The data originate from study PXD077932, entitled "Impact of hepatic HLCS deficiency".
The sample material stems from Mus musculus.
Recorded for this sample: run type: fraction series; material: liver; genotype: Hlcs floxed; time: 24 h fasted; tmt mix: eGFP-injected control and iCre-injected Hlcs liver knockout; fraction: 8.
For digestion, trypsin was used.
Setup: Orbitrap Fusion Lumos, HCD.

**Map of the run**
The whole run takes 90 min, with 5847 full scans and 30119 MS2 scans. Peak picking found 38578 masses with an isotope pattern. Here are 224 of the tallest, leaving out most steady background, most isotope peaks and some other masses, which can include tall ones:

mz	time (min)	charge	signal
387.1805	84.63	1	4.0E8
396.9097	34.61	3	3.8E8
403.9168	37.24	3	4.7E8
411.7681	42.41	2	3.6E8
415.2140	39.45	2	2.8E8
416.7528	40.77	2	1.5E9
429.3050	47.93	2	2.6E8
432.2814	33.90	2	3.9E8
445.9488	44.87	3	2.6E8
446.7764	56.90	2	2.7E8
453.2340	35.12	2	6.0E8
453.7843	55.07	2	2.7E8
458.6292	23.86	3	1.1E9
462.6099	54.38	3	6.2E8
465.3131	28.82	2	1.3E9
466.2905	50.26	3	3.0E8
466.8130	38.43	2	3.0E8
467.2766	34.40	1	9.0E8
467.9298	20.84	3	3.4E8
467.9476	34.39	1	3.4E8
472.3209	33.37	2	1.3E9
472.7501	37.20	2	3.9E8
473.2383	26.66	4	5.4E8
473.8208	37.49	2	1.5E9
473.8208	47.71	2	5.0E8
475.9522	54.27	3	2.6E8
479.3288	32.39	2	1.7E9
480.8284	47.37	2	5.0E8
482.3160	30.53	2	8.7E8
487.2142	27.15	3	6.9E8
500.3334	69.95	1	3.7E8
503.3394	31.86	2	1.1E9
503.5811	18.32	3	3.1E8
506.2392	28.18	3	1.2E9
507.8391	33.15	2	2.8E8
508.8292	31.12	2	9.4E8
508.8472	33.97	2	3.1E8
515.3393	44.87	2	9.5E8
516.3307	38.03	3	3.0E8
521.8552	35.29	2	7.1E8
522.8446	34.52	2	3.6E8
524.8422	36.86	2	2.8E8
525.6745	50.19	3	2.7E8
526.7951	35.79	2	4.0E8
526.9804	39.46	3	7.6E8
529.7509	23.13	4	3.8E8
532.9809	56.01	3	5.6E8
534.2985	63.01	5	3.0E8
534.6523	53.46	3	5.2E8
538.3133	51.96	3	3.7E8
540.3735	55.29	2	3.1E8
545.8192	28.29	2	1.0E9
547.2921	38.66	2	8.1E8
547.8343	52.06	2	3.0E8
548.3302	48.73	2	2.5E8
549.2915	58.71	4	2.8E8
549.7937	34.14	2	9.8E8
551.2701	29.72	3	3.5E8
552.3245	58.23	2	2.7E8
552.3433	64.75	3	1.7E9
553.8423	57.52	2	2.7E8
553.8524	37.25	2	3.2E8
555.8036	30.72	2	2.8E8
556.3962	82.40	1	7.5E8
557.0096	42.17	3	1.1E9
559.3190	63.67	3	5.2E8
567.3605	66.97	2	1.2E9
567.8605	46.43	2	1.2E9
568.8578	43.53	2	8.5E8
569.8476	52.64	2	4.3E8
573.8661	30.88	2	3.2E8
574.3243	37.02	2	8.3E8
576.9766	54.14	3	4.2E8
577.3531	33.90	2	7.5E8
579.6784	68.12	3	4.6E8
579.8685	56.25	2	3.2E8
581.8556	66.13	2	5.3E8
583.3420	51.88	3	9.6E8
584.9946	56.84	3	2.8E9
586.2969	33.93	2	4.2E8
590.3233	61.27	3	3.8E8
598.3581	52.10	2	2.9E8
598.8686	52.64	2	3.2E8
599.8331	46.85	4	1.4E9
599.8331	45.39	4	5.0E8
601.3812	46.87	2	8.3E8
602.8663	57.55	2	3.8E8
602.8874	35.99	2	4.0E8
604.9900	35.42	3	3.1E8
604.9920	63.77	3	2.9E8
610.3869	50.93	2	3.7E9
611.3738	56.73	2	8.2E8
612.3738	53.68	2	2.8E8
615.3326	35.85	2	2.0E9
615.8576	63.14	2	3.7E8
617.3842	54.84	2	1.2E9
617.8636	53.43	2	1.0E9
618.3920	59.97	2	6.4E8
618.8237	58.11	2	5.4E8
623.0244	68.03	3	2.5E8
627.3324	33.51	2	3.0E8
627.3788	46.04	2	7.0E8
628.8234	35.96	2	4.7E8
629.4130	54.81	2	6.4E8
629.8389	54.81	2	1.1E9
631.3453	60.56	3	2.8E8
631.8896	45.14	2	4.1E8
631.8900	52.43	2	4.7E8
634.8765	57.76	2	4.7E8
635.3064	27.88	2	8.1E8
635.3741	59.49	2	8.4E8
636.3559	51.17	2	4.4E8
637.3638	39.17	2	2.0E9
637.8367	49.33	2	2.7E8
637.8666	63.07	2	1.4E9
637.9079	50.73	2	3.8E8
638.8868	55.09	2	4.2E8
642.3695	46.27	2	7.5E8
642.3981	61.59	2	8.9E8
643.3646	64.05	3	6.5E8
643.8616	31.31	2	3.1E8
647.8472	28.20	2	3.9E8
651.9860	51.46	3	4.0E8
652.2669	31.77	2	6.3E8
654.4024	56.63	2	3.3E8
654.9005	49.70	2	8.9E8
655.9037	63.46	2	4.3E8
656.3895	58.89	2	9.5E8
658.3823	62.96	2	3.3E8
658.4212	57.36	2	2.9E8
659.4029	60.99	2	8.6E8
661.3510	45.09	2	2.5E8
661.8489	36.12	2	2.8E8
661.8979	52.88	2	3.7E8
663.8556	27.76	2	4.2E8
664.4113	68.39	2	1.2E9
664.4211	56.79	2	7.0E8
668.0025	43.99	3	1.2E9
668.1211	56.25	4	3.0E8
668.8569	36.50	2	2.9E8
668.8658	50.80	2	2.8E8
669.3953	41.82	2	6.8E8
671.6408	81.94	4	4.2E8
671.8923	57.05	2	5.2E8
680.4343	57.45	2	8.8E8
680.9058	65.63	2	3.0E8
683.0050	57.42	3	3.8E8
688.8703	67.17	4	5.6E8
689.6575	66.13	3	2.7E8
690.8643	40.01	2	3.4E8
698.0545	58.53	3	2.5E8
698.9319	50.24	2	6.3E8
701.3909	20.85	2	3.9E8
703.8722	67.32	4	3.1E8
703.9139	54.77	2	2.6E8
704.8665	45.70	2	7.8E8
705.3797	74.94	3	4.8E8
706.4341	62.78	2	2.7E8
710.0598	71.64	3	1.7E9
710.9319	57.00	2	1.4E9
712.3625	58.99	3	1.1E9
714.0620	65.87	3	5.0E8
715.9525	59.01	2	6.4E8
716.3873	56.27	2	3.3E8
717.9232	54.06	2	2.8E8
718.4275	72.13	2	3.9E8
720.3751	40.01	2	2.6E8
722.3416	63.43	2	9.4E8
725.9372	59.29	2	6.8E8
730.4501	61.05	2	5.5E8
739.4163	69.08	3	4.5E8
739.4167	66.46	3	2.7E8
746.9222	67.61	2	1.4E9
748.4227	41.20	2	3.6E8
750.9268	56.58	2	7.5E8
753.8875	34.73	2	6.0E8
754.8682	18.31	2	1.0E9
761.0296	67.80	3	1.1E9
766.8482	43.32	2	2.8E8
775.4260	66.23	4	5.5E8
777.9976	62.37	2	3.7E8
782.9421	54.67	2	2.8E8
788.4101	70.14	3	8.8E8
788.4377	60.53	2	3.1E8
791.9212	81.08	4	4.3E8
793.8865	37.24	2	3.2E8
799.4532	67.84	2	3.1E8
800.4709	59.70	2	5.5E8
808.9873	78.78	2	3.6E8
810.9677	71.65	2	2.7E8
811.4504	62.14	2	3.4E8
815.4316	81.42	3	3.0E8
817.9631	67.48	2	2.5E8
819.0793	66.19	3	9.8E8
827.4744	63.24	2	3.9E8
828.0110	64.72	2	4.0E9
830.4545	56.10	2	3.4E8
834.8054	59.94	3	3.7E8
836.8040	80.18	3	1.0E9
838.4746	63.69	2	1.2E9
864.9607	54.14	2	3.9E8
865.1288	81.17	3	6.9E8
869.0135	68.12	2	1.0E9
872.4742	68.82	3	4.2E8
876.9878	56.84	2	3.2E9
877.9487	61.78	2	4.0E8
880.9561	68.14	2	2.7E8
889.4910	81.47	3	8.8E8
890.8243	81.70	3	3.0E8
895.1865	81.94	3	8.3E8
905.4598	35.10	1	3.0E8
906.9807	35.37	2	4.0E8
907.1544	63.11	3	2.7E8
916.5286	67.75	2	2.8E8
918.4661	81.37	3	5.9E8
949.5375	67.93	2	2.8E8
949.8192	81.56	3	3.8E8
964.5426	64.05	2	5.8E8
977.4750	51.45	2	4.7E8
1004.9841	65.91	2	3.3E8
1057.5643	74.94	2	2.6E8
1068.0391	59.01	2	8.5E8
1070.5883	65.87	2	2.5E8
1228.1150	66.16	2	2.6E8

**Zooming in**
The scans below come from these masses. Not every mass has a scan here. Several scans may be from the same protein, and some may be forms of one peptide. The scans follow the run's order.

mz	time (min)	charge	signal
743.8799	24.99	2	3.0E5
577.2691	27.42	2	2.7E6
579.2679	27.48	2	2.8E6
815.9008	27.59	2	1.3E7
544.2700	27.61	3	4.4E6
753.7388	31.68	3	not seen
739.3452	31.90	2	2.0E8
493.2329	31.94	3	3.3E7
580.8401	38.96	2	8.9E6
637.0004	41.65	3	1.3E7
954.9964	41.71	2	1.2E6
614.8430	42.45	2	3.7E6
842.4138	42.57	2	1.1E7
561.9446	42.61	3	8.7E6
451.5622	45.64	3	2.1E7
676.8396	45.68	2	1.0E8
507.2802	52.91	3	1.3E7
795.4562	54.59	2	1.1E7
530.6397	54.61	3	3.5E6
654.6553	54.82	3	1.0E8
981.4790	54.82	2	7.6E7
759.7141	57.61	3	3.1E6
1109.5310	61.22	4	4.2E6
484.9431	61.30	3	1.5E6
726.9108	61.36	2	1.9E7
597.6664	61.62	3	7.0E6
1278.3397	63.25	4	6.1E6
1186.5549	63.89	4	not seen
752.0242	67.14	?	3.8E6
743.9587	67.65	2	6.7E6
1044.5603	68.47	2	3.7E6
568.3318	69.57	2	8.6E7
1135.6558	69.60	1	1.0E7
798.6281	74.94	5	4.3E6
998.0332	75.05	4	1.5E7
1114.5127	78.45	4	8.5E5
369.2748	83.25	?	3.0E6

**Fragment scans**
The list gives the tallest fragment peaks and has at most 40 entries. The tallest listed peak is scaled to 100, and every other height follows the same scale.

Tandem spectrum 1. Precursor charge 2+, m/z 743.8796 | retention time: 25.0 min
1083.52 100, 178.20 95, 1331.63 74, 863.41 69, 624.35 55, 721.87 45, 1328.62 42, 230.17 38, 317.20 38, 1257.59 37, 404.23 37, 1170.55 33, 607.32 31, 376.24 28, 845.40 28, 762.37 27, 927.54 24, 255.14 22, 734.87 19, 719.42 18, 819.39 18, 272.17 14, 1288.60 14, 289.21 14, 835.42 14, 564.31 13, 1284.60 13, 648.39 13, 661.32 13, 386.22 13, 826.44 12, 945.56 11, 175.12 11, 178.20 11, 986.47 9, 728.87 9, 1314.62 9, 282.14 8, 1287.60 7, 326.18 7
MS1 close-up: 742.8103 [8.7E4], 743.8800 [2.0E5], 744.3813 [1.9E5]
Call: (+229.16)-SSPC(+57.02)TTPPSAPR
Estimated confidence: 0.99
Protein: Ephrin type-B receptor 4 (Ephb4, P54761)
Labelled peaks: 1083.52 (y10), 863.41 (b6), 624.35 (y6), 230.17 (whole tag), 317.20 (b1), 404.23 (b2), 1170.55 (y11), 607.32 (y6-NH3), 376.24 (a2), 845.40 (b6-H2O), 762.37 (b5), 255.14 (y2-NH3), 734.87 (precursor-H2O(2+)), 272.17 (y2), 289.21 (a1), 835.42 (a6), 661.32 (b4), 386.22 (b2-H2O), 826.44 (y8), 175.12 (y1), 986.47 (y9), 282.14 (int PPS), 326.18 (y3-NH3)

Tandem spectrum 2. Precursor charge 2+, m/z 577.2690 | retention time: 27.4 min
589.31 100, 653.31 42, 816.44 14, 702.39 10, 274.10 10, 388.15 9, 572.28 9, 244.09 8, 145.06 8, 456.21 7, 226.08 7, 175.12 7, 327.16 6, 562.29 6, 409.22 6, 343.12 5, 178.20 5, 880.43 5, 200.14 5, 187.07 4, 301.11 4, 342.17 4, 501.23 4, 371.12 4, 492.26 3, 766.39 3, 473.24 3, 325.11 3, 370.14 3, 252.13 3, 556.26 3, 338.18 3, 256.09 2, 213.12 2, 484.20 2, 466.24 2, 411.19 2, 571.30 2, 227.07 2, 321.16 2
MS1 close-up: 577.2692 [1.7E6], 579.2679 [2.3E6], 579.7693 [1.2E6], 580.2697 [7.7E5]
Call: SGENIPM(+15.99)AYR
Estimated confidence: 0.99
Protein: Protein-glutamine gamma-glutamyltransferase K (Tgm1, Q9JLF6)
Labelled peaks: 589.31 (y5-CH4SO), 653.31 (y5), 816.44 (y7-CH4SO), 702.39 (y6-CH4SO), 274.10 (b3), 388.15 (b4), 145.06 (b2), 175.12 (y1), 327.16 (y5(2+)), 409.22 (y3), 880.43 (y7), 301.11 (int GEN), 501.23 (b5), 371.12 (b4-NH3), 492.26 (y4-CH4SO), 766.39 (y6), 473.24 (a5), 370.14 (b4-H2O), 556.26 (y4), 338.18 (y2), 256.09 (b3-H2O), 484.20 (b5-NH3), 321.16 (y2-NH3)

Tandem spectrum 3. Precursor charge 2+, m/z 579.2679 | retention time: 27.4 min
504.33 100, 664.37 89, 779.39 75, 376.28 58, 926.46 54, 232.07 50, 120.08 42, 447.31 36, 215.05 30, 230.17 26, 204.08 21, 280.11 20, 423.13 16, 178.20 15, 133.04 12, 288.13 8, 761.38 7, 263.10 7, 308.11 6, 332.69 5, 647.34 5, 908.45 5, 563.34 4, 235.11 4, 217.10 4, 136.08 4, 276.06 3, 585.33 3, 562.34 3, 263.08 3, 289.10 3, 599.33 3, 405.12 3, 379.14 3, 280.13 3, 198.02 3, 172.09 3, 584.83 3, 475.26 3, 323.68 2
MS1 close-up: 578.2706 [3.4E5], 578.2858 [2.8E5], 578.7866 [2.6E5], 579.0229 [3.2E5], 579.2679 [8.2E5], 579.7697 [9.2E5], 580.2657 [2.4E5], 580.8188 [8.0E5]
Call: AC(+57.02)FDC(+57.02)GAK(+229.16)
Estimated confidence: 0.99
Protein: ADP-ribosylation factor GTPase-activating protein 2 (Arfgap2, Q99K28)
Labelled peaks: 504.33 (y3), 664.37 (y4), 779.39 (y5), 376.28 (y1), 926.46 (y6), 232.07 (b2), 120.08 (imm. F), 447.31 (y2), 230.17 (whole tag), 204.08 (a2), 280.11 (int C(+57.02)F-CO), 423.13 (int C(+57.02)FD), 133.04 (imm. C(cam)), 761.38 (y5-H2O), 263.10 (int FD), 308.11 (int C(+57.02)F), 332.69 (y4(2+)), 647.34 (y4-NH3), 908.45 (y6-H2O), 235.11 (int FD-CO), 276.06 (int DC(+57.02)), 289.10 (int C(+57.02)GA), 379.14 (b3)

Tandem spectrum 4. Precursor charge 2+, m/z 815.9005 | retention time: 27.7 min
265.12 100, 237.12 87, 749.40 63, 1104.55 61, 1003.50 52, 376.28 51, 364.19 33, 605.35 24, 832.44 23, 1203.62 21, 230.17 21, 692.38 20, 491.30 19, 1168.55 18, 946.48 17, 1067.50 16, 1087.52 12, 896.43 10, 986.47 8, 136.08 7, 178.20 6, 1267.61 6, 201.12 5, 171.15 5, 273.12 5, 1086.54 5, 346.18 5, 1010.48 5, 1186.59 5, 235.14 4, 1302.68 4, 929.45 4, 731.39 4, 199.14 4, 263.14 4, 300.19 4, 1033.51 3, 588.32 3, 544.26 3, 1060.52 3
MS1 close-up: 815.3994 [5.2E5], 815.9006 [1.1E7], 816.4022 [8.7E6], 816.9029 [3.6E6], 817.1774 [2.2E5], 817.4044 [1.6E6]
Call: TYVVTGNM(+15.99)GSNDK(+229.16)
Estimated confidence: 0.99
Protein: Desmoglein-1 (DSG1, Q02413, Homo sapiens), a common contaminant
Labelled peaks: 265.12 (b2), 237.12 (a2), 749.40 (y5), 1104.55 (y9-CH4SO), 1003.50 (y8-CH4SO), 376.28 (y1), 364.19 (b3), 605.35 (y3), 832.44 (y6-CH4SO), 1203.62 (y10-CH4SO), 230.17 (whole tag), 692.38 (y4), 491.30 (y2), 1168.55 (y9), 946.48 (y7-CH4SO), 1067.50 (y8), 896.43 (y6), 136.08 (imm. Y), 1267.61 (y10), 201.12 (int VT), 171.15 (int VV-CO), 273.12 (int TGN), 346.18 (b3-H2O), 1010.48 (y7), 235.14 (int YV-CO), 1302.68 (y11-CH4SO), 731.39 (y5-H2O), 199.14 (int VV), 263.14 (int YV), 300.19 (int VVT), 588.32 (y3-NH3)

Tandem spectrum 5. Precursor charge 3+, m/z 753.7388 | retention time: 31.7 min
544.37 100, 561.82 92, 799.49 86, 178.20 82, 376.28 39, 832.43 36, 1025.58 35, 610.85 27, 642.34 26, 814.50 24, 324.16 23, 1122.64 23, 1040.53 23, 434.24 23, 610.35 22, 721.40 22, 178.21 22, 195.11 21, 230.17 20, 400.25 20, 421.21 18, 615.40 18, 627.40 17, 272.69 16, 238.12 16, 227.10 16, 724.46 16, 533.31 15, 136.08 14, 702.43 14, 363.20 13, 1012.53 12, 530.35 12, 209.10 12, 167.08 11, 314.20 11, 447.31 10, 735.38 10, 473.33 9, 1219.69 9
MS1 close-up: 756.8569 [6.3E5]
Call: HAPPPAAVNGQPPPEPSAPAK(+229.16)
Estimated confidence: 0.99
Protein: La-related protein 1 (Larp1, Q6ZQ58)
Labelled peaks: 544.37 (y3), 561.82 (y9(2+)), 799.49 (y6), 376.28 (y1), 1025.58 (y8), 610.85 (y10(2+) 13C), 642.34 (b7), 324.16 (int PPE), 1122.64 (y9), 1040.53 (b11), 434.24 (int PPPAA), 610.35 (y10(2+)), 195.11 (int PP), 230.17 (whole tag), 400.25 (y6(2+)), 421.21 (int PPPE), 615.40 (y4), 272.69 (y3(2+)), 227.10 (int PE), 533.31 (int PPPAAV), 702.43 (y5), 363.20 (int APPP), 1012.53 (a11), 209.10 (b2), 447.31 (y2), 1219.69 (y10)

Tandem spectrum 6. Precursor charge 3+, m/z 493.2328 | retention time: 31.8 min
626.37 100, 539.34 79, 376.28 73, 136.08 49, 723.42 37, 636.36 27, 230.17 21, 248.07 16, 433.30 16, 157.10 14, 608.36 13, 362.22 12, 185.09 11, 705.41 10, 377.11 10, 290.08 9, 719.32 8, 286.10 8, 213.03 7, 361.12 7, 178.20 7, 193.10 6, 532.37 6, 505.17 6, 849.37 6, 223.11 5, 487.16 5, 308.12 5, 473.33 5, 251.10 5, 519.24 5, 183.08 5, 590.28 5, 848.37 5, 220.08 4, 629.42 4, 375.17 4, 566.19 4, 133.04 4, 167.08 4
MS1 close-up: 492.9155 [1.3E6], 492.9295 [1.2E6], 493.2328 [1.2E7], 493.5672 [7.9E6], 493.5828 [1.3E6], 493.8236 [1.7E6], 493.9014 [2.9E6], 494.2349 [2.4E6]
Call: SC(+57.02)EAGYSPSYK(+229.16)
Estimated confidence: 0.99
Protein: Cathepsin B (Ctsb, P10605)
Labelled peaks: 626.37 (y3), 539.34 (y2), 376.28 (y1), 136.08 (imm. Y), 723.42 (y4), 230.17 (whole tag), 248.07 (b2), 157.10 (int SP-CO), 608.36 (y3-H2O), 362.22 (y4(2+)), 185.09 (int SP), 705.41 (y4-H2O), 377.11 (b3), 290.08 (int C(+57.02)E), 361.12 (int C(+57.02)EA), 505.17 (b5), 223.11 (int YS-CO), 487.16 (b5-H2O), 308.12 (int GYS), 251.10 (int YS), 220.08 (a2), 133.04 (imm. C(cam)), 167.08 (int SP-H2O)

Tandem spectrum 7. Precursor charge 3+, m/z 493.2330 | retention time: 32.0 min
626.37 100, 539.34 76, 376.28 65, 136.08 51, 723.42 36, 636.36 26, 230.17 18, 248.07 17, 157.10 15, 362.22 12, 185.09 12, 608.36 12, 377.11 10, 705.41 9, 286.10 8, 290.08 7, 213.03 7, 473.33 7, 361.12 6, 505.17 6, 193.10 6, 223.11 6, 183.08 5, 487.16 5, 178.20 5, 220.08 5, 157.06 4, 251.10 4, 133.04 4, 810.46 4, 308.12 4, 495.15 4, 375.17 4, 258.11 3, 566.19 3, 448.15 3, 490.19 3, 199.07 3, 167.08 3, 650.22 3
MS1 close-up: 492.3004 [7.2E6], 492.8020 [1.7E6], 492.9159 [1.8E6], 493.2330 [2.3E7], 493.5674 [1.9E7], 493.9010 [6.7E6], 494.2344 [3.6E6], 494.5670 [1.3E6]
Same precursor as scan 6 and at about the same time. Shared peaks include scan 6's b2, b3, b5, y1, y2, y3, y4 and y4(2+).
Call: SC(+57.02)EAGYSPSYK(+229.16)
Estimated confidence: 0.99
Protein: Cathepsin B (Ctsb, P10605)
Labelled peaks: 626.37 (y3), 539.34 (y2), 376.28 (y1), 136.08 (imm. Y), 723.42 (y4), 230.17 (whole tag), 248.07 (b2), 157.10 (int SP-CO), 362.22 (y4(2+)), 185.09 (int SP), 608.36 (y3-H2O), 377.11 (b3), 705.41 (y4-H2O), 290.08 (int C(+57.02)E), 361.12 (int C(+57.02)EA), 505.17 (b5), 223.11 (int YS-CO), 487.16 (b5-H2O), 220.08 (a2), 251.10 (int YS), 133.04 (imm. C(cam)), 810.46 (y5), 308.12 (int GYS), 258.11 (int EAG), 448.15 (b4), 167.08 (int SP-H2O), 650.22 (b6-H2O)

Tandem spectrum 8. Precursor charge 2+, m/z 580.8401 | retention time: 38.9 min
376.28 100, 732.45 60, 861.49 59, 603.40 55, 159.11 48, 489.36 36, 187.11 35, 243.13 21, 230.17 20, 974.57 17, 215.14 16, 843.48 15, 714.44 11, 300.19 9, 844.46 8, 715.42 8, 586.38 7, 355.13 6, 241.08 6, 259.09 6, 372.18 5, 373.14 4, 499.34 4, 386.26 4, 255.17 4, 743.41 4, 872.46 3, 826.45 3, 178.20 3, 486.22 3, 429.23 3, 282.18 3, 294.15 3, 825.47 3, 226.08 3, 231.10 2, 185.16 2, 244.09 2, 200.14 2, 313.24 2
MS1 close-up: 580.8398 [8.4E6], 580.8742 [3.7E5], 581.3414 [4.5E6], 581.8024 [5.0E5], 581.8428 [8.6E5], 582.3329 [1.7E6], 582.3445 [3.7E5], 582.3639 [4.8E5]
Call: SVIEENIK(+229.16)
Estimated confidence: 0.99
Protein: Acetyl-CoA carboxylase 1 (Acaca, Q5SWU9)
Labelled peaks: 376.28 (y1), 732.45 (y4), 861.49 (y5), 603.40 (y3), 159.11 (a2), 489.36 (y2), 187.11 (b2), 243.13 (int IE), 230.17 (whole tag), 974.57 (y6), 215.14 (int IE-CO), 843.48 (y5-H2O), 714.44 (y4-H2O), 300.19 (b3), 844.46 (y5-NH3), 715.42 (y4-NH3), 586.38 (y3-NH3), 355.13 (int EEN-H2O), 241.08 (int EE-H2O), 259.09 (int EE), 372.18 (int IEE), 373.14 (int EEN), 486.22 (int IEEN), 429.23 (b4), 282.18 (b3-H2O), 226.08 (int EN-H2O), 231.10 (int EE-CO), 244.09 (int EN)

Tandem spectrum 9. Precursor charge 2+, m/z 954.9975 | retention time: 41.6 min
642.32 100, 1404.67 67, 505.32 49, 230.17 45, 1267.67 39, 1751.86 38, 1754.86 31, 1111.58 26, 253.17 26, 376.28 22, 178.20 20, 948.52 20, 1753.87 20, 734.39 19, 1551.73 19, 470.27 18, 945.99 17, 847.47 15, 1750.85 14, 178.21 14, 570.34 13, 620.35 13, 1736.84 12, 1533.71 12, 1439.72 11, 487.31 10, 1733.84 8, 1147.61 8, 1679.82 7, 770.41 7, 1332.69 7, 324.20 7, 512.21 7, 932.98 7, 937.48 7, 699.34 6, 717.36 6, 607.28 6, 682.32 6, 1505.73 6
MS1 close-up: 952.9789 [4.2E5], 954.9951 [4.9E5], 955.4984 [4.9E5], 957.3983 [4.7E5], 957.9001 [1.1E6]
Call: LRAEGDGVYTLNDEK(+229.16)
Estimated confidence: 0.99
Protein: Haptoglobin (Hp, Q61646)
Labelled peaks: 642.32 (b6), 1404.67 (b13), 505.32 (y2), 230.17 (whole tag), 1267.67 (y9), 1111.58 (y7), 253.17 (b2-NH3), 376.28 (y1), 948.52 (y6), 734.39 (y4), 1551.73 (y12-NH3), 470.27 (b4), 945.99 (precursor-H2O(2+)), 847.47 (y5), 620.35 (y3), 1533.71 (b14), 1439.72 (y11), 487.31 (y2-H2O), 324.20 (b3-NH3), 699.34 (b7), 717.36 (y4-NH3), 682.32 (b7-NH3), 1505.73 (a14)

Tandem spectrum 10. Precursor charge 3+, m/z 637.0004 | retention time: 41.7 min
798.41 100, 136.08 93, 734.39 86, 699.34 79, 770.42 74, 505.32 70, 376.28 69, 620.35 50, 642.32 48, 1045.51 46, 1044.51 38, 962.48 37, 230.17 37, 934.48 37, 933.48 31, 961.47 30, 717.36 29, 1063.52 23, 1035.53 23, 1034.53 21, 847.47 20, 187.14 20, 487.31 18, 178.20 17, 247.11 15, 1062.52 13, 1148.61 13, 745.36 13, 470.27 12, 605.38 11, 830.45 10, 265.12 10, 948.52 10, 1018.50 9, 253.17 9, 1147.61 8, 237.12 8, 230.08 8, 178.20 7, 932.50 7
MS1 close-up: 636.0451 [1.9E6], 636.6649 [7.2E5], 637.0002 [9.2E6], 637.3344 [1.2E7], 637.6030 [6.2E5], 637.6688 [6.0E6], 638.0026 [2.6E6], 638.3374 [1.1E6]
The same neutral mass as scan 9, at another charge and at about the same time. Shared peaks include that scan's b6, b7, y1, y2, y3, y4, y5 and y6.
Call: LRAEGDGVYTLNDEK(+229.16)
Estimated confidence: 0.99
Protein: Haptoglobin (Hp, Q61646)
Labelled peaks: 798.41 (b8), 136.08 (imm. Y), 734.39 (y4), 699.34 (b7), 770.42 (a8), 505.32 (y2), 376.28 (y1), 620.35 (y3), 642.32 (b6), 1045.51 (b10-H2O 13C), 1044.51 (b10-H2O), 230.17 (whole tag), 933.48 (a9), 961.47 (b9), 717.36 (y4-NH3), 1035.53 (a10 13C), 1034.53 (a10), 847.47 (y5), 487.31 (y2-H2O), 247.11 (int YT-H2O), 1062.52 (b10), 470.27 (b4), 830.45 (y5-NH3), 265.12 (int YT), 948.52 (y6), 253.17 (y2(2+)), 237.12 (int YT-CO)

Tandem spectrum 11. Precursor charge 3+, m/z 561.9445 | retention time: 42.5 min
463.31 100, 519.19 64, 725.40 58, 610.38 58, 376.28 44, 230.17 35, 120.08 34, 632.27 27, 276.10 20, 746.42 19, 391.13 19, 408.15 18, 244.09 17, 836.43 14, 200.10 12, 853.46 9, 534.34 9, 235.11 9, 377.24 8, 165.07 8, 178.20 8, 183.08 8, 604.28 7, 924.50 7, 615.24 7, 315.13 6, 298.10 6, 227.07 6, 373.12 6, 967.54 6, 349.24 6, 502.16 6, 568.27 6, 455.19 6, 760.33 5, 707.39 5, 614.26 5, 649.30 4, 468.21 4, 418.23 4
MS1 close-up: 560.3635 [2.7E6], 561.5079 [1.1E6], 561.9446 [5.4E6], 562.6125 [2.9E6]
Call: M(+15.99)QDQLQAQDFSK(+229.16)
Estimated confidence: 0.99
Protein: EH domain-containing protein 3 (Ehd3, Q9QXY6)
Labelled peaks: 463.31 (y2), 519.19 (b4), 725.40 (y4), 610.38 (y3), 376.28 (y1), 230.17 (whole tag), 120.08 (imm. F), 632.27 (b5), 276.10 (b2), 391.13 (b3), 244.09 (int QD), 836.43 (y5-NH3), 200.10 (int QA), 853.46 (y5), 235.11 (int FS), 604.28 (a5), 924.50 (y6), 615.24 (b5-NH3), 315.13 (int AQD), 373.12 (b3-H2O), 502.16 (b4-NH3), 568.27 (b5-CH4SO), 455.19 (b4-CH4SO), 760.33 (b6), 707.39 (y4-H2O), 614.26 (b5-H2O), 418.23 (y5-H2O(2+))

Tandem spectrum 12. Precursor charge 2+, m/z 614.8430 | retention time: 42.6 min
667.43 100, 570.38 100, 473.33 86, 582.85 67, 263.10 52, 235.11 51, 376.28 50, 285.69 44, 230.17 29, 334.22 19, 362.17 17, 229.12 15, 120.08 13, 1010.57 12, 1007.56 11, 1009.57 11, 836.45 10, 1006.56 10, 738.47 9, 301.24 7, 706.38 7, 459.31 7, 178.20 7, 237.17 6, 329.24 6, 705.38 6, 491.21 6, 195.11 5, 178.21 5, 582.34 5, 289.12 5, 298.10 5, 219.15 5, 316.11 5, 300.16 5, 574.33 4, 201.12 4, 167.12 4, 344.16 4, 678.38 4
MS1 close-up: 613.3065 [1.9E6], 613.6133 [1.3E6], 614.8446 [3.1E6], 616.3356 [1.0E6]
Call: DFVEAPPPK(+229.16)
Estimated confidence: 0.99
Protein: La-related protein 1 (Larp1, Q6ZQ58)
Labelled peaks: 667.43 (y4), 570.38 (y3), 473.33 (y2), 263.10 (b2), 235.11 (a2), 376.28 (y1), 230.17 (whole tag), 334.22 (y4(2+)), 362.17 (b3), 229.12 (int VE), 120.08 (imm. F), 738.47 (y5), 491.21 (b4), 195.11 (int PP), 300.16 (int VEA), 201.12 (int VE-CO), 167.12 (int PP-CO), 344.16 (b3-H2O)

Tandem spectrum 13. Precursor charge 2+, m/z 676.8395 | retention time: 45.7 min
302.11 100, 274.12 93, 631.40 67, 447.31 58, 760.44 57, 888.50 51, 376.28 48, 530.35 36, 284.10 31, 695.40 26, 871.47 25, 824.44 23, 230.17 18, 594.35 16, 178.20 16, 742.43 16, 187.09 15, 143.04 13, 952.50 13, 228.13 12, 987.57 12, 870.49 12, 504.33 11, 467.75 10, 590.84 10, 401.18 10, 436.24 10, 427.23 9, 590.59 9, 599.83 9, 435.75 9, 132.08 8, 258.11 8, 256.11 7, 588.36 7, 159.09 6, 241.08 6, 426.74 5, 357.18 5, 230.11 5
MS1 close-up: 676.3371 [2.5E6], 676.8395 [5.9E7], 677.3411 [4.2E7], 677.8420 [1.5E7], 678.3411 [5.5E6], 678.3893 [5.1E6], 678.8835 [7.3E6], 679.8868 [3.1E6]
Call: DWVQETM(+15.99)AK(+229.16)
Estimated confidence: 0.99
Protein: Haptoglobin (Hp, Q61646)
Labelled peaks: 302.11 (b2), 274.12 (a2), 631.40 (y4-CH4SO), 447.31 (y2), 760.44 (y5-CH4SO), 888.50 (y6-CH4SO), 376.28 (y1), 530.35 (y3-CH4SO), 284.10 (b2-H2O), 695.40 (y4), 824.44 (y5), 230.17 (whole tag), 594.35 (y3), 952.50 (y6), 228.13 (int VQ), 987.57 (y7-CH4SO), 467.75 (y6-H2O(2+)), 401.18 (b3), 258.11 (int QE), 159.09 (imm. W), 357.18 (int VQE), 230.11 (int QE-CO)

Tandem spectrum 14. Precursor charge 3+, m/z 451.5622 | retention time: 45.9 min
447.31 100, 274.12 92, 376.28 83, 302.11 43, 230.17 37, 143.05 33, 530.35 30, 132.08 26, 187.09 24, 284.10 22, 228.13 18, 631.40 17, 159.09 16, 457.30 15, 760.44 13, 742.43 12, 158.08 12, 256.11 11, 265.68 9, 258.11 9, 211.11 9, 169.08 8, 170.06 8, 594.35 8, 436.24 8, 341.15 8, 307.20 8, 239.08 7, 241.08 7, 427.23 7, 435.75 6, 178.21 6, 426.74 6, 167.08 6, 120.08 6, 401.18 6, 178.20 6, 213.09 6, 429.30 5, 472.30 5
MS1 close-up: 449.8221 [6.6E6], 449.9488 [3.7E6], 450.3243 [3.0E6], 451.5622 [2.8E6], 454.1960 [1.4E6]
Same neutral mass as scan 13, in a different charge state and at about the same time. Recurring here: that scan's b2, b3, y1, y2 and y3.
Call: DWVQETM(+15.99)AK(+229.16)
Estimated confidence: 0.99
Protein: Haptoglobin (Hp, Q61646)
Labelled peaks: 447.31 (y2), 274.12 (a2), 376.28 (y1), 302.11 (b2), 230.17 (whole tag), 530.35 (y3-CH4SO), 284.10 (b2-H2O), 228.13 (int VQ), 631.40 (y4-CH4SO), 159.09 (imm. W), 760.44 (y5-CH4SO), 258.11 (int QE), 594.35 (y3), 401.18 (b3), 429.30 (y2-H2O)

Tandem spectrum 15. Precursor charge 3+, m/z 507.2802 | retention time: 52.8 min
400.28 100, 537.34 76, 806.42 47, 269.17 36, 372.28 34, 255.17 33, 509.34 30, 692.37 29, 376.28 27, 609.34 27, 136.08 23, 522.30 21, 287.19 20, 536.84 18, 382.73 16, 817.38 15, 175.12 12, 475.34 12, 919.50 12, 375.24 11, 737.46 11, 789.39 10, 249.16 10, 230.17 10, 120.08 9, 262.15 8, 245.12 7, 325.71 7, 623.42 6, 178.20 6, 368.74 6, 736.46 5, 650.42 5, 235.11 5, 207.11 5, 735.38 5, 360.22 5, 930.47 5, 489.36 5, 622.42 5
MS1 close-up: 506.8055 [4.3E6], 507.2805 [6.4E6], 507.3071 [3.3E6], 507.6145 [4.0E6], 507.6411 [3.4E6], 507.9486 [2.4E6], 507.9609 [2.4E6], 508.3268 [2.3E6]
Call: (+229.16)-GLHLNM(+15.99)SFISR
Estimated confidence: 0.99
Protein: Epoxide hydrolase 1 (Ephx1, Q9D379)
Labelled peaks: 400.28 (b2), 537.34 (b3), 806.42 (y7-CH4SO), 269.17 (b3(2+)), 372.28 (a2), 509.34 (a3), 692.37 (y6-CH4SO), 609.34 (y5), 522.30 (y4), 287.19 (b1), 382.73 (b5(2+)), 175.12 (y1), 919.50 (y8-CH4SO), 375.24 (y3), 230.17 (whole tag), 120.08 (imm. F), 262.15 (y2), 245.12 (y2-NH3), 325.71 (b4(2+)), 650.42 (b4), 235.11 (int SF), 207.11 (int SF-CO)

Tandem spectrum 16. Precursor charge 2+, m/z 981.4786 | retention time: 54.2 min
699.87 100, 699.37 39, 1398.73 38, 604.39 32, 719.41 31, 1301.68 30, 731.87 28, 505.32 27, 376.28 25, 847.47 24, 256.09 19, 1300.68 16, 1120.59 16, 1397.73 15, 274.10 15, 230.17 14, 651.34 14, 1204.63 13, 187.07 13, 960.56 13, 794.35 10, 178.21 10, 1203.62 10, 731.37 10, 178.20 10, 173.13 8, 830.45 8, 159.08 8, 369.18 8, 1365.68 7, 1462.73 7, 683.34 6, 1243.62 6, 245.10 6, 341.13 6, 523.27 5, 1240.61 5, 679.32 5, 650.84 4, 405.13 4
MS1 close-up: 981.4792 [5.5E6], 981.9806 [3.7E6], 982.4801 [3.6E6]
Call: DASINPPM(+15.99)C(+57.02)LQDVEK(+229.16)
Estimated confidence: 0.90
Protein: Carboxylesterase 3B (Ces3b, Q8VCU1)
Labelled peaks: 699.37 (y10-CH4SO(2+)), 604.39 (y3), 719.41 (y4), 505.32 (y2), 376.28 (y1), 847.47 (y5), 256.09 (b3-H2O), 1300.68 (y9-CH4SO), 1120.59 (y7), 1397.73 (y10-CH4SO), 274.10 (b3), 230.17 (whole tag), 1204.63 (y8-CH4SO 13C), 187.07 (b2), 960.56 (y6), 1203.62 (y8-CH4SO), 731.37 (y10(2+)), 830.45 (y5-NH3), 159.08 (a2), 369.18 (b4-H2O), 405.13 (int PM(+15.99)C(+57.02))

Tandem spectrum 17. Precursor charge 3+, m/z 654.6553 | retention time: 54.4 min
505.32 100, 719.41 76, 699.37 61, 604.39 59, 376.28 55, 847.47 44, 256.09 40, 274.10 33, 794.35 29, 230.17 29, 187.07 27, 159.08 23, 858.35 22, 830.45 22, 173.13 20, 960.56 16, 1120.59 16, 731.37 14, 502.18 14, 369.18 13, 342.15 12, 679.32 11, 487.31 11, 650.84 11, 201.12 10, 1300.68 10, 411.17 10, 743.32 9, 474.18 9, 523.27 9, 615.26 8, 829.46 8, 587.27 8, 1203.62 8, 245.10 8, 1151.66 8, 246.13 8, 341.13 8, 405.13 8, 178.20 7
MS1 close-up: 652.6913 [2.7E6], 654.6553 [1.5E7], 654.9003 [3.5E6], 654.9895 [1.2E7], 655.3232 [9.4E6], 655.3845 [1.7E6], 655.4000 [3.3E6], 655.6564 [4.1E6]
The same neutral mass as scan 16, in a different charge state and at about the same time. Recurring here: scan 16's y1, y2, y3, y4, y5, y6, y7 and y10(2+).
Call: DASINPPM(+15.99)C(+57.02)LQDVEK(+229.16)
Estimated confidence: 0.90
Protein: Carboxylesterase 3B (Ces3b, Q8VCU1)
Labelled peaks: 505.32 (y2), 719.41 (y4), 699.37 (y10-CH4SO(2+)), 604.39 (y3), 376.28 (y1), 847.47 (y5), 256.09 (b3-H2O), 274.10 (b3), 230.17 (whole tag), 187.07 (b2), 159.08 (a2), 830.45 (y5-NH3), 173.13 (int SI-CO), 960.56 (y6), 1120.59 (y7), 731.37 (y10(2+)), 502.18 (int PPM(+15.99)C(+57.02)), 369.18 (b4-H2O), 342.15 (int PPM(+15.99)), 487.31 (y2-H2O), 201.12 (int SI), 1300.68 (y9-CH4SO), 743.32 (int PPM(+15.99)C(+57.02)LQ), 615.26 (int PPM(+15.99)C(+57.02)L), 829.46 (y5-H2O), 1203.62 (y8-CH4SO), 245.10 (int PM(+15.99)), 405.13 (int PM(+15.99)C(+57.02))

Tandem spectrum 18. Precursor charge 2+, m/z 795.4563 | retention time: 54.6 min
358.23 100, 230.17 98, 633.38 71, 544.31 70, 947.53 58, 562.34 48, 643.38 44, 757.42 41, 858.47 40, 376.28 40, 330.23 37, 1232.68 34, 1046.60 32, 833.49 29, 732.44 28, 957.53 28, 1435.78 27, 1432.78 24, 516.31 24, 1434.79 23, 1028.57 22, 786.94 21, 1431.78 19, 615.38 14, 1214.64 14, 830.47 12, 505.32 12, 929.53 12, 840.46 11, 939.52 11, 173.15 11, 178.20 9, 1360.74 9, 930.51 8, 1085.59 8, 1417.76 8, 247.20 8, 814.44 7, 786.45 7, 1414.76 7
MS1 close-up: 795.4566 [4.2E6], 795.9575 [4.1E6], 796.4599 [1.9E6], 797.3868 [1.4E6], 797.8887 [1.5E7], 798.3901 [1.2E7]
Call: (+229.16)-QWVNTVAGEK(+229.16)
Estimated confidence: 0.99
Protein: Haptoglobin (Hp, Q61646)
Labelled peaks: 358.23 (b1), 230.17 (whole tag), 633.38 (y4), 544.31 (b2), 947.53 (y7), 562.34 (y3), 643.38 (b3), 757.42 (b4), 858.47 (b5), 376.28 (y1), 330.23 (a1), 1232.68 (y9), 1046.60 (y8), 833.49 (y6), 732.44 (y5), 957.53 (b6), 516.31 (a2), 1028.57 (b7), 786.94 (precursor-NH3(2+)), 615.38 (a3), 1214.64 (b9), 830.47 (a5), 505.32 (y2), 929.53 (a6), 840.46 (b5-H2O), 939.52 (b6-H2O), 930.51 (y7-NH3), 1085.59 (b8), 786.45 (precursor-H2O(2+))

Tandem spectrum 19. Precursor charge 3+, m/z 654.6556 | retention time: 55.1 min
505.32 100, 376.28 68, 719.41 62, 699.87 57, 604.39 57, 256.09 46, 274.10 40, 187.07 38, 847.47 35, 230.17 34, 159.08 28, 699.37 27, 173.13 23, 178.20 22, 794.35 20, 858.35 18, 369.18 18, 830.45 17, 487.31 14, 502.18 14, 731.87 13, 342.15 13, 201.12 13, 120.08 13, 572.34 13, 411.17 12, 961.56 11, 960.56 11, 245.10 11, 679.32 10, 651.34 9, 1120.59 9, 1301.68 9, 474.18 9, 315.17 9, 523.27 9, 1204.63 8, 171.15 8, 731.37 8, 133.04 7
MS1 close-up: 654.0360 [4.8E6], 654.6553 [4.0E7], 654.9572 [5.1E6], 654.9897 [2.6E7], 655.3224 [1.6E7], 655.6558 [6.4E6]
Same precursor as scan 17. Recurring here: scan 17's y1, y2, y3, y4, y5, y6, y7 and y10(2+).
Call: DASINPPM(+15.99)C(+57.02)LQDVEK(+229.16)
Estimated confidence: 0.90
Protein: Carboxylesterase 3B (Ces3b, Q8VCU1)
Labelled peaks: 505.32 (y2), 376.28 (y1), 719.41 (y4), 604.39 (y3), 256.09 (b3-H2O), 274.10 (b3), 187.07 (b2), 847.47 (y5), 230.17 (whole tag), 159.08 (a2), 699.37 (y10-CH4SO(2+)), 173.13 (int SI-CO), 369.18 (b4-H2O), 830.45 (y5-NH3), 487.31 (y2-H2O), 502.18 (int PPM(+15.99)C(+57.02)), 731.87 (y10(2+) 13C), 342.15 (int PPM(+15.99)), 201.12 (int SI), 961.56 (y6 13C), 960.56 (y6), 245.10 (int PM(+15.99)), 1120.59 (y7), 315.17 (int SIN), 731.37 (y10(2+)), 133.04 (imm. C(cam))

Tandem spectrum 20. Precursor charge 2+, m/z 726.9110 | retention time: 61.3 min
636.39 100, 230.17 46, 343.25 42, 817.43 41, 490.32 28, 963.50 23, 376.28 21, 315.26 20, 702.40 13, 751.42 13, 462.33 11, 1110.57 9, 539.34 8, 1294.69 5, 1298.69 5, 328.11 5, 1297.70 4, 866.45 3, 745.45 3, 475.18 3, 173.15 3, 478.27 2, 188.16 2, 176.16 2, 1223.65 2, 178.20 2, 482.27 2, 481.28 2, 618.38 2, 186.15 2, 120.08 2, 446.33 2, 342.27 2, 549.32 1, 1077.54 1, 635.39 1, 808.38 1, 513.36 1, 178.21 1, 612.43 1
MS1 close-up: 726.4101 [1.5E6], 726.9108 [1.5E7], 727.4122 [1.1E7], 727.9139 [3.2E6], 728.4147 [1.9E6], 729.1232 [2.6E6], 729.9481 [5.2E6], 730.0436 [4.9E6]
Call: (+229.16)-LFPDDPYK(+229.16)
Estimated confidence: 0.99
Protein: Glutathione S-transferase omega-1 (Gsto1, O09131)
Labelled peaks: 636.39 (y3), 230.17 (whole tag), 343.25 (b1), 817.43 (b5), 490.32 (b2), 963.50 (y6), 376.28 (y1), 315.26 (a1), 702.40 (b4), 751.42 (y4), 462.33 (a2), 1110.57 (y7), 539.34 (y2), 328.11 (int PDD), 866.45 (y5), 475.18 (int FPDD), 618.38 (y3-H2O), 120.08 (imm. F), 1077.54 (b7)

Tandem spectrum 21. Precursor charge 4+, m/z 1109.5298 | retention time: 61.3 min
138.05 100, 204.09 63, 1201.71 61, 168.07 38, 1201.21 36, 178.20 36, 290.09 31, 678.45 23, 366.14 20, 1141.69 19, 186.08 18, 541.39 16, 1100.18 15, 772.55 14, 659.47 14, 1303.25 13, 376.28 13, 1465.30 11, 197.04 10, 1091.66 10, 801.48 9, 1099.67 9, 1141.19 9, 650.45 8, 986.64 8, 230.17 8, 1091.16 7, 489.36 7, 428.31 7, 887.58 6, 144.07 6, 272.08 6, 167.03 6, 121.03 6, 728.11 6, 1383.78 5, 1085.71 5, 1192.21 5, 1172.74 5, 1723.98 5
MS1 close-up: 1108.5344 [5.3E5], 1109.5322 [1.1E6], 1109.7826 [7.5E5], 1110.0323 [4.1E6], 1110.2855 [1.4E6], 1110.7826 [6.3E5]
Call: (+229.16)-VVLHPN(+2236.76)HSVVDIGLIK(+229.16)
Estimated confidence: 0.90
Protein: Haptoglobin (Hp, Q61646)
Labelled peaks: 138.05 (HexNAc fragment oxonium), 204.09 (HexNAc oxonium), 1201.71 (Y1(2+) 13C), 168.07 (HexNAc-2H2O oxonium), 1201.21 (Y1(2+)), 290.09 (NeuGc-H2O oxonium), 678.45 (b4), 366.14 (HexHexNAc oxonium), 186.08 (HexNAc-H2O oxonium), 541.39 (b3), 1100.18 (Y0(2+) 13C), 772.55 (y5), 659.47 (y4), 376.28 (y1), 1099.67 (Y0(2+)), 650.45 (a4), 986.64 (y7), 230.17 (whole tag), 489.36 (y2), 428.31 (b2), 887.58 (y6), 144.07 (HexNAc fragment oxonium), 1383.78 (Y3(2+)), 1085.71 (y8), 1172.74 (y9)

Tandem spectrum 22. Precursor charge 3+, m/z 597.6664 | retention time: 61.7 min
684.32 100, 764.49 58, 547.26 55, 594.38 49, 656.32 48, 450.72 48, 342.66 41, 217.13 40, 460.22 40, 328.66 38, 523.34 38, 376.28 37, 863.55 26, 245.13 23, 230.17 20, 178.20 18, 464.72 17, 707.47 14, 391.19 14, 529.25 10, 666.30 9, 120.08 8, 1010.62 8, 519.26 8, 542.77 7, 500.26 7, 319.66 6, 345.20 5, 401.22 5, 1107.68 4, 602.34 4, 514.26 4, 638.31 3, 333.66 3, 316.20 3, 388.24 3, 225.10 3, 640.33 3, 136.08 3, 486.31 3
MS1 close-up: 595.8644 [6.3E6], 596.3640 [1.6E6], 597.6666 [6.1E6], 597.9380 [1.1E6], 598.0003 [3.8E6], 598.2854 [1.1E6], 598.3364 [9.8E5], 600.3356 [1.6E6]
Call: (+229.16)-DDSHPFVGLAFK(+229.16)
Estimated confidence: 0.99
Protein: Elongation factor G, mitochondrial (Gfm1, Q8K0D5)
Labelled peaks: 684.32 (b4), 764.49 (y5), 547.26 (b3), 594.38 (y3), 656.32 (a4), 342.66 (b4(2+)), 217.13 (int PF-CO), 460.22 (b2), 523.34 (y2), 376.28 (y1), 863.55 (y6), 245.13 (int PF), 230.17 (whole tag), 464.72 (b6(2+)), 707.47 (y4), 391.19 (b5(2+)), 529.25 (b3-H2O), 666.30 (b4-H2O), 120.08 (imm. F), 1010.62 (y7), 519.26 (a3), 542.77 (b8(2+)), 345.20 (b1), 401.22 (int PFVG), 1107.68 (y8), 514.26 (b7(2+)), 333.66 (b4-H2O(2+)), 225.10 (int SH)

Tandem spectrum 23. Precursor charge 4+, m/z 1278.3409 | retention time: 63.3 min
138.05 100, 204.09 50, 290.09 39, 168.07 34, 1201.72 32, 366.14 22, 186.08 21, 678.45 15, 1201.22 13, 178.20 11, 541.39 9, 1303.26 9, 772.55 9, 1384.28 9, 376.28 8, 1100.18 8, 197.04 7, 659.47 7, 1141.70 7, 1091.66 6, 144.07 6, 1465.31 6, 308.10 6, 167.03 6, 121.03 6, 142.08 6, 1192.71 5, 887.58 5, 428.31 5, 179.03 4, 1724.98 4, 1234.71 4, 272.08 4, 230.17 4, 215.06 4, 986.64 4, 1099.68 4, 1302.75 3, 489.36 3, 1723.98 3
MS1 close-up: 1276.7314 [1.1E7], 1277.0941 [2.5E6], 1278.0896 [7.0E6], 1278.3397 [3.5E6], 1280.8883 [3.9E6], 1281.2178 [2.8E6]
Call: (+229.16)-VVLHPNHSVVDIGLIK(+229.16) carrying about 2910 Da of N-glycan of unsettled composition, taking the precursor as the M+2 isotope peak
Estimated confidence: 0.90
Protein: Haptoglobin (Hp, Q61646)
Labelled peaks: 138.05 (HexNAc fragment oxonium), 204.09 (HexNAc oxonium), 290.09 (NeuGc-H2O oxonium), 168.07 (HexNAc-2H2O oxonium), 1201.72 (Y1(2+) 13C), 366.14 (HexHexNAc oxonium), 186.08 (HexNAc-H2O oxonium), 678.45 (b4), 1201.22 (Y1(2+)), 541.39 (b3), 1303.26 (Y2(2+) 13C), 772.55 (y5), 376.28 (y1), 1100.18 (Y0(2+) 13C), 659.47 (y4), 144.07 (HexNAc fragment oxonium), 308.10 (NeuGc oxonium), 887.58 (y6), 428.31 (b2), 230.17 (whole tag), 986.64 (y7), 1099.68 (Y0(2+)), 1302.75 (Y2(2+)), 489.36 (y2)

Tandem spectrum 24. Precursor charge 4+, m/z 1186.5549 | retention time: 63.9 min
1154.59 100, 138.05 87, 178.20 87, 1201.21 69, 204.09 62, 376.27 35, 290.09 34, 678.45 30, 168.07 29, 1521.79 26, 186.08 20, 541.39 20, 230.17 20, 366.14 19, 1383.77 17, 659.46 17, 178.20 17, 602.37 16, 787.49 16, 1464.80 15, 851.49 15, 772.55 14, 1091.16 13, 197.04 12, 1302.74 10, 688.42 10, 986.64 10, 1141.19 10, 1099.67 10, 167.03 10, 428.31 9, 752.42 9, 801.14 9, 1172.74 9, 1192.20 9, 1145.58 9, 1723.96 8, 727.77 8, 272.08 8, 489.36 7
Call: (+229.16)-VVLHPN(+2543.85)HSVVDIGLIK(+229.16) at M+1
Estimated confidence: 0.90
Protein: Haptoglobin (Hp, Q61646)
Labelled peaks: 138.05 (HexNAc fragment oxonium), 1201.21 (Y1(2+)), 204.09 (HexNAc oxonium), 376.27 (y1), 290.09 (NeuGc-H2O oxonium), 678.45 (b4), 168.07 (HexNAc-2H2O oxonium), 186.08 (HexNAc-H2O oxonium), 541.39 (b3), 230.17 (whole tag), 366.14 (HexHexNAc oxonium), 1383.77 (Y3(2+)), 659.46 (y4), 1464.80 (Y4(2+)), 772.55 (y5), 1302.74 (Y2(2+)), 986.64 (y7), 1099.67 (Y0(2+)), 428.31 (b2), 801.14 (Y1(3+)), 1172.74 (y9), 489.36 (y2)

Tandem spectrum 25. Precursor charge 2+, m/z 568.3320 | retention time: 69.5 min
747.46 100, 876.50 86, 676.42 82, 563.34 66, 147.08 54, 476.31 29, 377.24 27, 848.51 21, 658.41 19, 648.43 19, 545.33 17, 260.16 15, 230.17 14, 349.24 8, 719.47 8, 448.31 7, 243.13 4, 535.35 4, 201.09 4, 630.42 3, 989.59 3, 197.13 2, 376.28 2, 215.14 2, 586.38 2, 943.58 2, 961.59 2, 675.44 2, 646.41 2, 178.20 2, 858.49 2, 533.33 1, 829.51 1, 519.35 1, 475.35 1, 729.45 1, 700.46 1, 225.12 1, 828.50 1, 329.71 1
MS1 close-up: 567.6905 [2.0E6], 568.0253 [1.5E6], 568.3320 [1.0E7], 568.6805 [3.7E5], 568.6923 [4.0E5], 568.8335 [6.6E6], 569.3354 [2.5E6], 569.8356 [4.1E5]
Call: (+229.16)-FVSLAELQ
Estimated confidence: 0.99
Protein: Epoxide hydrolase 1 (Ephx1, Q9D379)
Labelled peaks: 747.46 (b5), 876.50 (b6), 676.42 (b4), 563.34 (b3), 147.08 (y1), 476.31 (b2), 377.24 (b1), 848.51 (a6), 658.41 (b4-H2O), 648.43 (a4), 545.33 (b3-H2O), 260.16 (y2), 230.17 (whole tag), 349.24 (a1), 719.47 (a5), 448.31 (a2), 243.13 (y2-NH3), 535.35 (a3), 201.09 (int AE), 989.59 (b7), 961.59 (a7), 858.49 (b6-H2O), 729.45 (b5-H2O)

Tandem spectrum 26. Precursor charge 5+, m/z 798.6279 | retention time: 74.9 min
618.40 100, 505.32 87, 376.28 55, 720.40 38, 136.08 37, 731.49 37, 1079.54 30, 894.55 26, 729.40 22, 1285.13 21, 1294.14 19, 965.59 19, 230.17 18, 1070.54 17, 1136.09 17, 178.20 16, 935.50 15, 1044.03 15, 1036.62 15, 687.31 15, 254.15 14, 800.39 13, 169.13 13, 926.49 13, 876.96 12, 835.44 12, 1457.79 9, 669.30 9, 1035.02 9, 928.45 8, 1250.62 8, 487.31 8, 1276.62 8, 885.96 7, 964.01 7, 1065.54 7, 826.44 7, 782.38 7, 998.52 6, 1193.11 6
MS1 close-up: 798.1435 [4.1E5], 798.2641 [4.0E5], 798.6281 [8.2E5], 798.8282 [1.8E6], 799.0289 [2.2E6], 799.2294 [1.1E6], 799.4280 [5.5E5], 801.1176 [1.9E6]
Call: ESGYLHIQATK(+229.16)PDTVGC(+57.02)ALNDSPVGLAAYILEK(+229.16)
Estimated confidence: 0.99
Protein: Epoxide hydrolase 1 (Ephx1, Q9D379)
Labelled peaks: 618.40 (y3), 505.32 (y2), 376.28 (y1), 720.40 (b11-H2O(2+)), 136.08 (imm. Y), 731.49 (y4), 1079.54 (b18(2+)), 894.55 (y5), 729.40 (b11(2+)), 1285.13 (b22-H2O(2+)), 1294.14 (b22(2+)), 965.59 (y6), 230.17 (whole tag), 1070.54 (b18-H2O(2+)), 1136.09 (b19(2+)), 935.50 (b15(2+)), 1044.03 (b17(2+)), 1036.62 (y7), 687.31 (b6), 254.15 (int PVG), 800.39 (b7), 926.49 (b15-H2O(2+)), 876.96 (b14-H2O(2+)), 835.44 (b13(2+)), 1457.79 (b11), 669.30 (b6-H2O), 1035.02 (b17-H2O(2+)), 928.45 (b8), 1250.62 (b21(2+)), 487.31 (y2-H2O), 885.96 (b14(2+)), 964.01 (b16(2+)), 826.44 (b13-H2O(2+)), 782.38 (b7-H2O), 1193.11 (b20(2+))

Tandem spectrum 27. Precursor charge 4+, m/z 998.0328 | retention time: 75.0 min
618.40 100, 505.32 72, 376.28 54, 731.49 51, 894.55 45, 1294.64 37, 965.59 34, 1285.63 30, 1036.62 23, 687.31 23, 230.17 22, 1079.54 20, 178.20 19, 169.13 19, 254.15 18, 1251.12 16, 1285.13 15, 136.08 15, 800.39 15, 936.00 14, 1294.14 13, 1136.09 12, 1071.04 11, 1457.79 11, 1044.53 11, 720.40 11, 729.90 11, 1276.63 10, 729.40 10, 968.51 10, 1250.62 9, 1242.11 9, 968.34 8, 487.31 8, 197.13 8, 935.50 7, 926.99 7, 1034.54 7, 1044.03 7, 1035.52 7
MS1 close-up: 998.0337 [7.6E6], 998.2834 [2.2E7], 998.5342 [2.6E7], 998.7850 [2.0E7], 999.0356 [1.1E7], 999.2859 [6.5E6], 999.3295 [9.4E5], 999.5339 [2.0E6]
Same neutral mass as scan 26, in a different charge state and at about the same time. Shared peaks include that scan's b22(2+), y1, y2, y3, y4, y5, y6 and y7.
Call: ESGYLHIQATK(+229.16)PDTVGC(+57.02)ALNDSPVGLAAYILEK(+229.16)
Estimated confidence: 0.99
Protein: Epoxide hydrolase 1 (Ephx1, Q9D379)
Labelled peaks: 618.40 (y3), 505.32 (y2), 376.28 (y1), 731.49 (y4), 894.55 (y5), 1294.64 (b22(2+) 13C), 965.59 (y6), 1285.63 (b22-NH3(2+)), 1036.62 (y7), 687.31 (b6), 230.17 (whole tag), 1079.54 (b18(2+)), 169.13 (int PV-CO), 254.15 (int PVG), 1251.12 (b21(2+) 13C), 1285.13 (b22-H2O(2+)), 136.08 (imm. Y), 800.39 (b7), 936.00 (b15(2+) 13C), 1294.14 (b22(2+)), 1136.09 (b19(2+)), 1071.04 (b18-NH3(2+)), 1457.79 (b11), 1044.53 (b17(2+) 13C), 720.40 (b11-H2O(2+)), 729.90 (b11(2+) 13C), 729.40 (b11(2+)), 1250.62 (b21(2+)), 1242.11 (b21-NH3(2+)), 487.31 (y2-H2O), 197.13 (int PV), 935.50 (b15(2+)), 926.99 (b15-NH3(2+)), 1044.03 (b17(2+)), 1035.52 (b17-NH3(2+))

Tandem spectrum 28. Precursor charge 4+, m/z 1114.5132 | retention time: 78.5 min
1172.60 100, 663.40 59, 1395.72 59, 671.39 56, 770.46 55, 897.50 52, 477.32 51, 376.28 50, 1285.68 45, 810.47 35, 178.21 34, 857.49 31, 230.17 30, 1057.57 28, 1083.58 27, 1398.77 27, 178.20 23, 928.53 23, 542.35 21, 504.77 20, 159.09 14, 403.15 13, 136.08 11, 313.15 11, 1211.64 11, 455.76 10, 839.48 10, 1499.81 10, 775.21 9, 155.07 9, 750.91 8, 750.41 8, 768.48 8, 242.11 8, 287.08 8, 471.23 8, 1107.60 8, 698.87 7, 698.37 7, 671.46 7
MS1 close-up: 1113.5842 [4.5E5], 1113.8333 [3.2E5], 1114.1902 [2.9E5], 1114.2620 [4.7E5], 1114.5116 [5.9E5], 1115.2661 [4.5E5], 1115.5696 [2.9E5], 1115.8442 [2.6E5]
Call: (+229.16)-VNVEVSAEDLLTC(+57.02)C(+57.02)GIQC(+57.02)GDGC(+57.02)N(+0.98)GGYPSGAWSFWTK(+229.16) at M+1
Estimated confidence: 0.85
Next best: another sequence or form (prob. 0.15)
Protein: Cathepsin B (Ctsb, P10605)
Labelled peaks: 1172.60 (b9), 663.40 (y3), 1395.72 (y10), 671.39 (b4), 770.46 (b5), 897.50 (y5), 477.32 (y2), 376.28 (y1), 1285.68 (b10), 810.47 (y4), 857.49 (b6), 230.17 (whole tag), 1057.57 (b8), 1083.58 (y6), 1398.77 (b11), 928.53 (b7), 542.35 (b3), 159.09 (imm. W), 403.15 (int SAED), 136.08 (imm. Y), 313.15 (int PSGA), 1211.64 (y8), 839.48 (b6-H2O), 1499.81 (b12), 242.11 (int PSG), 698.87 (y10(2+) 13C), 698.37 (y10(2+))

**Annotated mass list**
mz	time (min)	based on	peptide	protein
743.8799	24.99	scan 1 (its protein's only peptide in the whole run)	(+229.16)-SSPC(+57.02)TTPPSAPR	Ephb4 (rests on one peptide)
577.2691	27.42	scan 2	SGENIPM(+15.99)AYR	Tgm1
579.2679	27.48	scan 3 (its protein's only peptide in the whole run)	AC(+57.02)FDC(+57.02)GAK(+229.16)	Arfgap2 (rests on one peptide)
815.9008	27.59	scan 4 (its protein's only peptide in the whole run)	TYVVTGNM(+15.99)GSNDK(+229.16)	DSG1 of Homo sapiens, a contaminant (rests on one peptide)
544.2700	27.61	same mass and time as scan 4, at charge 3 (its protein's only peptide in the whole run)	TYVVTGNM(+15.99)GSNDK(+229.16)	DSG1 of Homo sapiens, a contaminant (rests on one peptide)
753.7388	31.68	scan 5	HAPPPAAVNGQPPPEPSAPAK(+229.16)	Larp1
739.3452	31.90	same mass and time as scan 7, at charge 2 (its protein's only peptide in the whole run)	SC(+57.02)EAGYSPSYK(+229.16)	Ctsb (rests on one peptide)
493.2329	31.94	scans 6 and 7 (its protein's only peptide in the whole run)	SC(+57.02)EAGYSPSYK(+229.16)	Ctsb (rests on one peptide)
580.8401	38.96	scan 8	SVIEENIK(+229.16)	Acaca
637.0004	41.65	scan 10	LRAEGDGVYTLNDEK(+229.16)	Hp
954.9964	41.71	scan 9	LRAEGDGVYTLNDEK(+229.16)	Hp
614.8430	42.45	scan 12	DFVEAPPPK(+229.16)	Larp1
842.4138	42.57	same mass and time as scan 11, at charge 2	M(+15.99)QDQLQAQDFSK(+229.16)	Ehd3
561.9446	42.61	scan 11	M(+15.99)QDQLQAQDFSK(+229.16)	Ehd3
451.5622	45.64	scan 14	DWVQETM(+15.99)AK(+229.16)	Hp
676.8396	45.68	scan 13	DWVQETM(+15.99)AK(+229.16)	Hp
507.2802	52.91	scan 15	(+229.16)-GLHLNM(+15.99)SFISR	Ephx1
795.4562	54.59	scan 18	(+229.16)-QWVNTVAGEK(+229.16)	Hp
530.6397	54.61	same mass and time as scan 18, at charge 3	(+229.16)-QWVNTVAGEK(+229.16)	Hp
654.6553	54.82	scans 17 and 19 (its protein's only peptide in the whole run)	DASINPPM(+15.99)C(+57.02)LQDVEK(+229.16)	Ces3b (rests on one peptide)
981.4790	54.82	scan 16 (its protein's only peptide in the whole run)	DASINPPM(+15.99)C(+57.02)LQDVEK(+229.16)	Ces3b (rests on one peptide)
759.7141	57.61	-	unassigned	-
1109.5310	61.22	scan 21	(+229.16)-VVLHPN(+2236.76)HSVVDIGLIK(+229.16)	Hp
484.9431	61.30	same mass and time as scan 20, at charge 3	(+229.16)-LFPDDPYK(+229.16)	Gsto1
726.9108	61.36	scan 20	(+229.16)-LFPDDPYK(+229.16)	Gsto1
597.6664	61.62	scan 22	(+229.16)-DDSHPFVGLAFK(+229.16)	Gfm1
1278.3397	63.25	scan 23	(+229.16)-VVLHPNHSVVDIGLIK(+229.16), glycosylated (about 2910 Da of glycan, composition uncertain), taking the precursor as the M+2 isotope peak	Hp
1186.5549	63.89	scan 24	(+229.16)-VVLHPN(+2543.85)HSVVDIGLIK(+229.16) at M+1	Hp
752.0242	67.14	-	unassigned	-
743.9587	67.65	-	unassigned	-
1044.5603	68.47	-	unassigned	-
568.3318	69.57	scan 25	(+229.16)-FVSLAELQ	Ephx1
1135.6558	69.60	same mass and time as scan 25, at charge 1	(+229.16)-FVSLAELQ	Ephx1
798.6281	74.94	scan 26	ESGYLHIQATK(+229.16)PDTVGC(+57.02)ALNDSPVGLAAYILEK(+229.16)	Ephx1
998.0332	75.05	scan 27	ESGYLHIQATK(+229.16)PDTVGC(+57.02)ALNDSPVGLAAYILEK(+229.16)	Ephx1
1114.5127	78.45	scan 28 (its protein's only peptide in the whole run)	(+229.16)-VNVEVSAEDLLTC(+57.02)C(+57.02)GIQC(+57.02)GDGC(+57.02)N(+0.98)GGYPSGAWSFWTK(+229.16) at M+1	Ctsb (rests on one peptide)
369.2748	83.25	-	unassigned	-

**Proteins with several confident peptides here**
- Scans 5 and 12: 2 peptides of La-related protein 1 (Larp1, Q6ZQ58). These scans cover residues 90-98 and 105-125 of its 1072 residues.
- Scans 6, 7 and 28: 2 peptides of Cathepsin B (Ctsb, P10605). These scans cover residues 129-164 and 210-220 of its 339 residues.
- Scans 9, 10, 13, 14, 18, 21, 23 and 24: 4 peptides of Haptoglobin (Hp, Q61646). These scans cover residues 58-82, 177-192 and 338-346 of its 347 residues.
- Scans 15, 25, 26 and 27: 3 peptides of Epoxide hydrolase 1 (Ephx1, Q9D379). These scans cover residues 245-255, 296-328 and 448-455 of its 455 residues.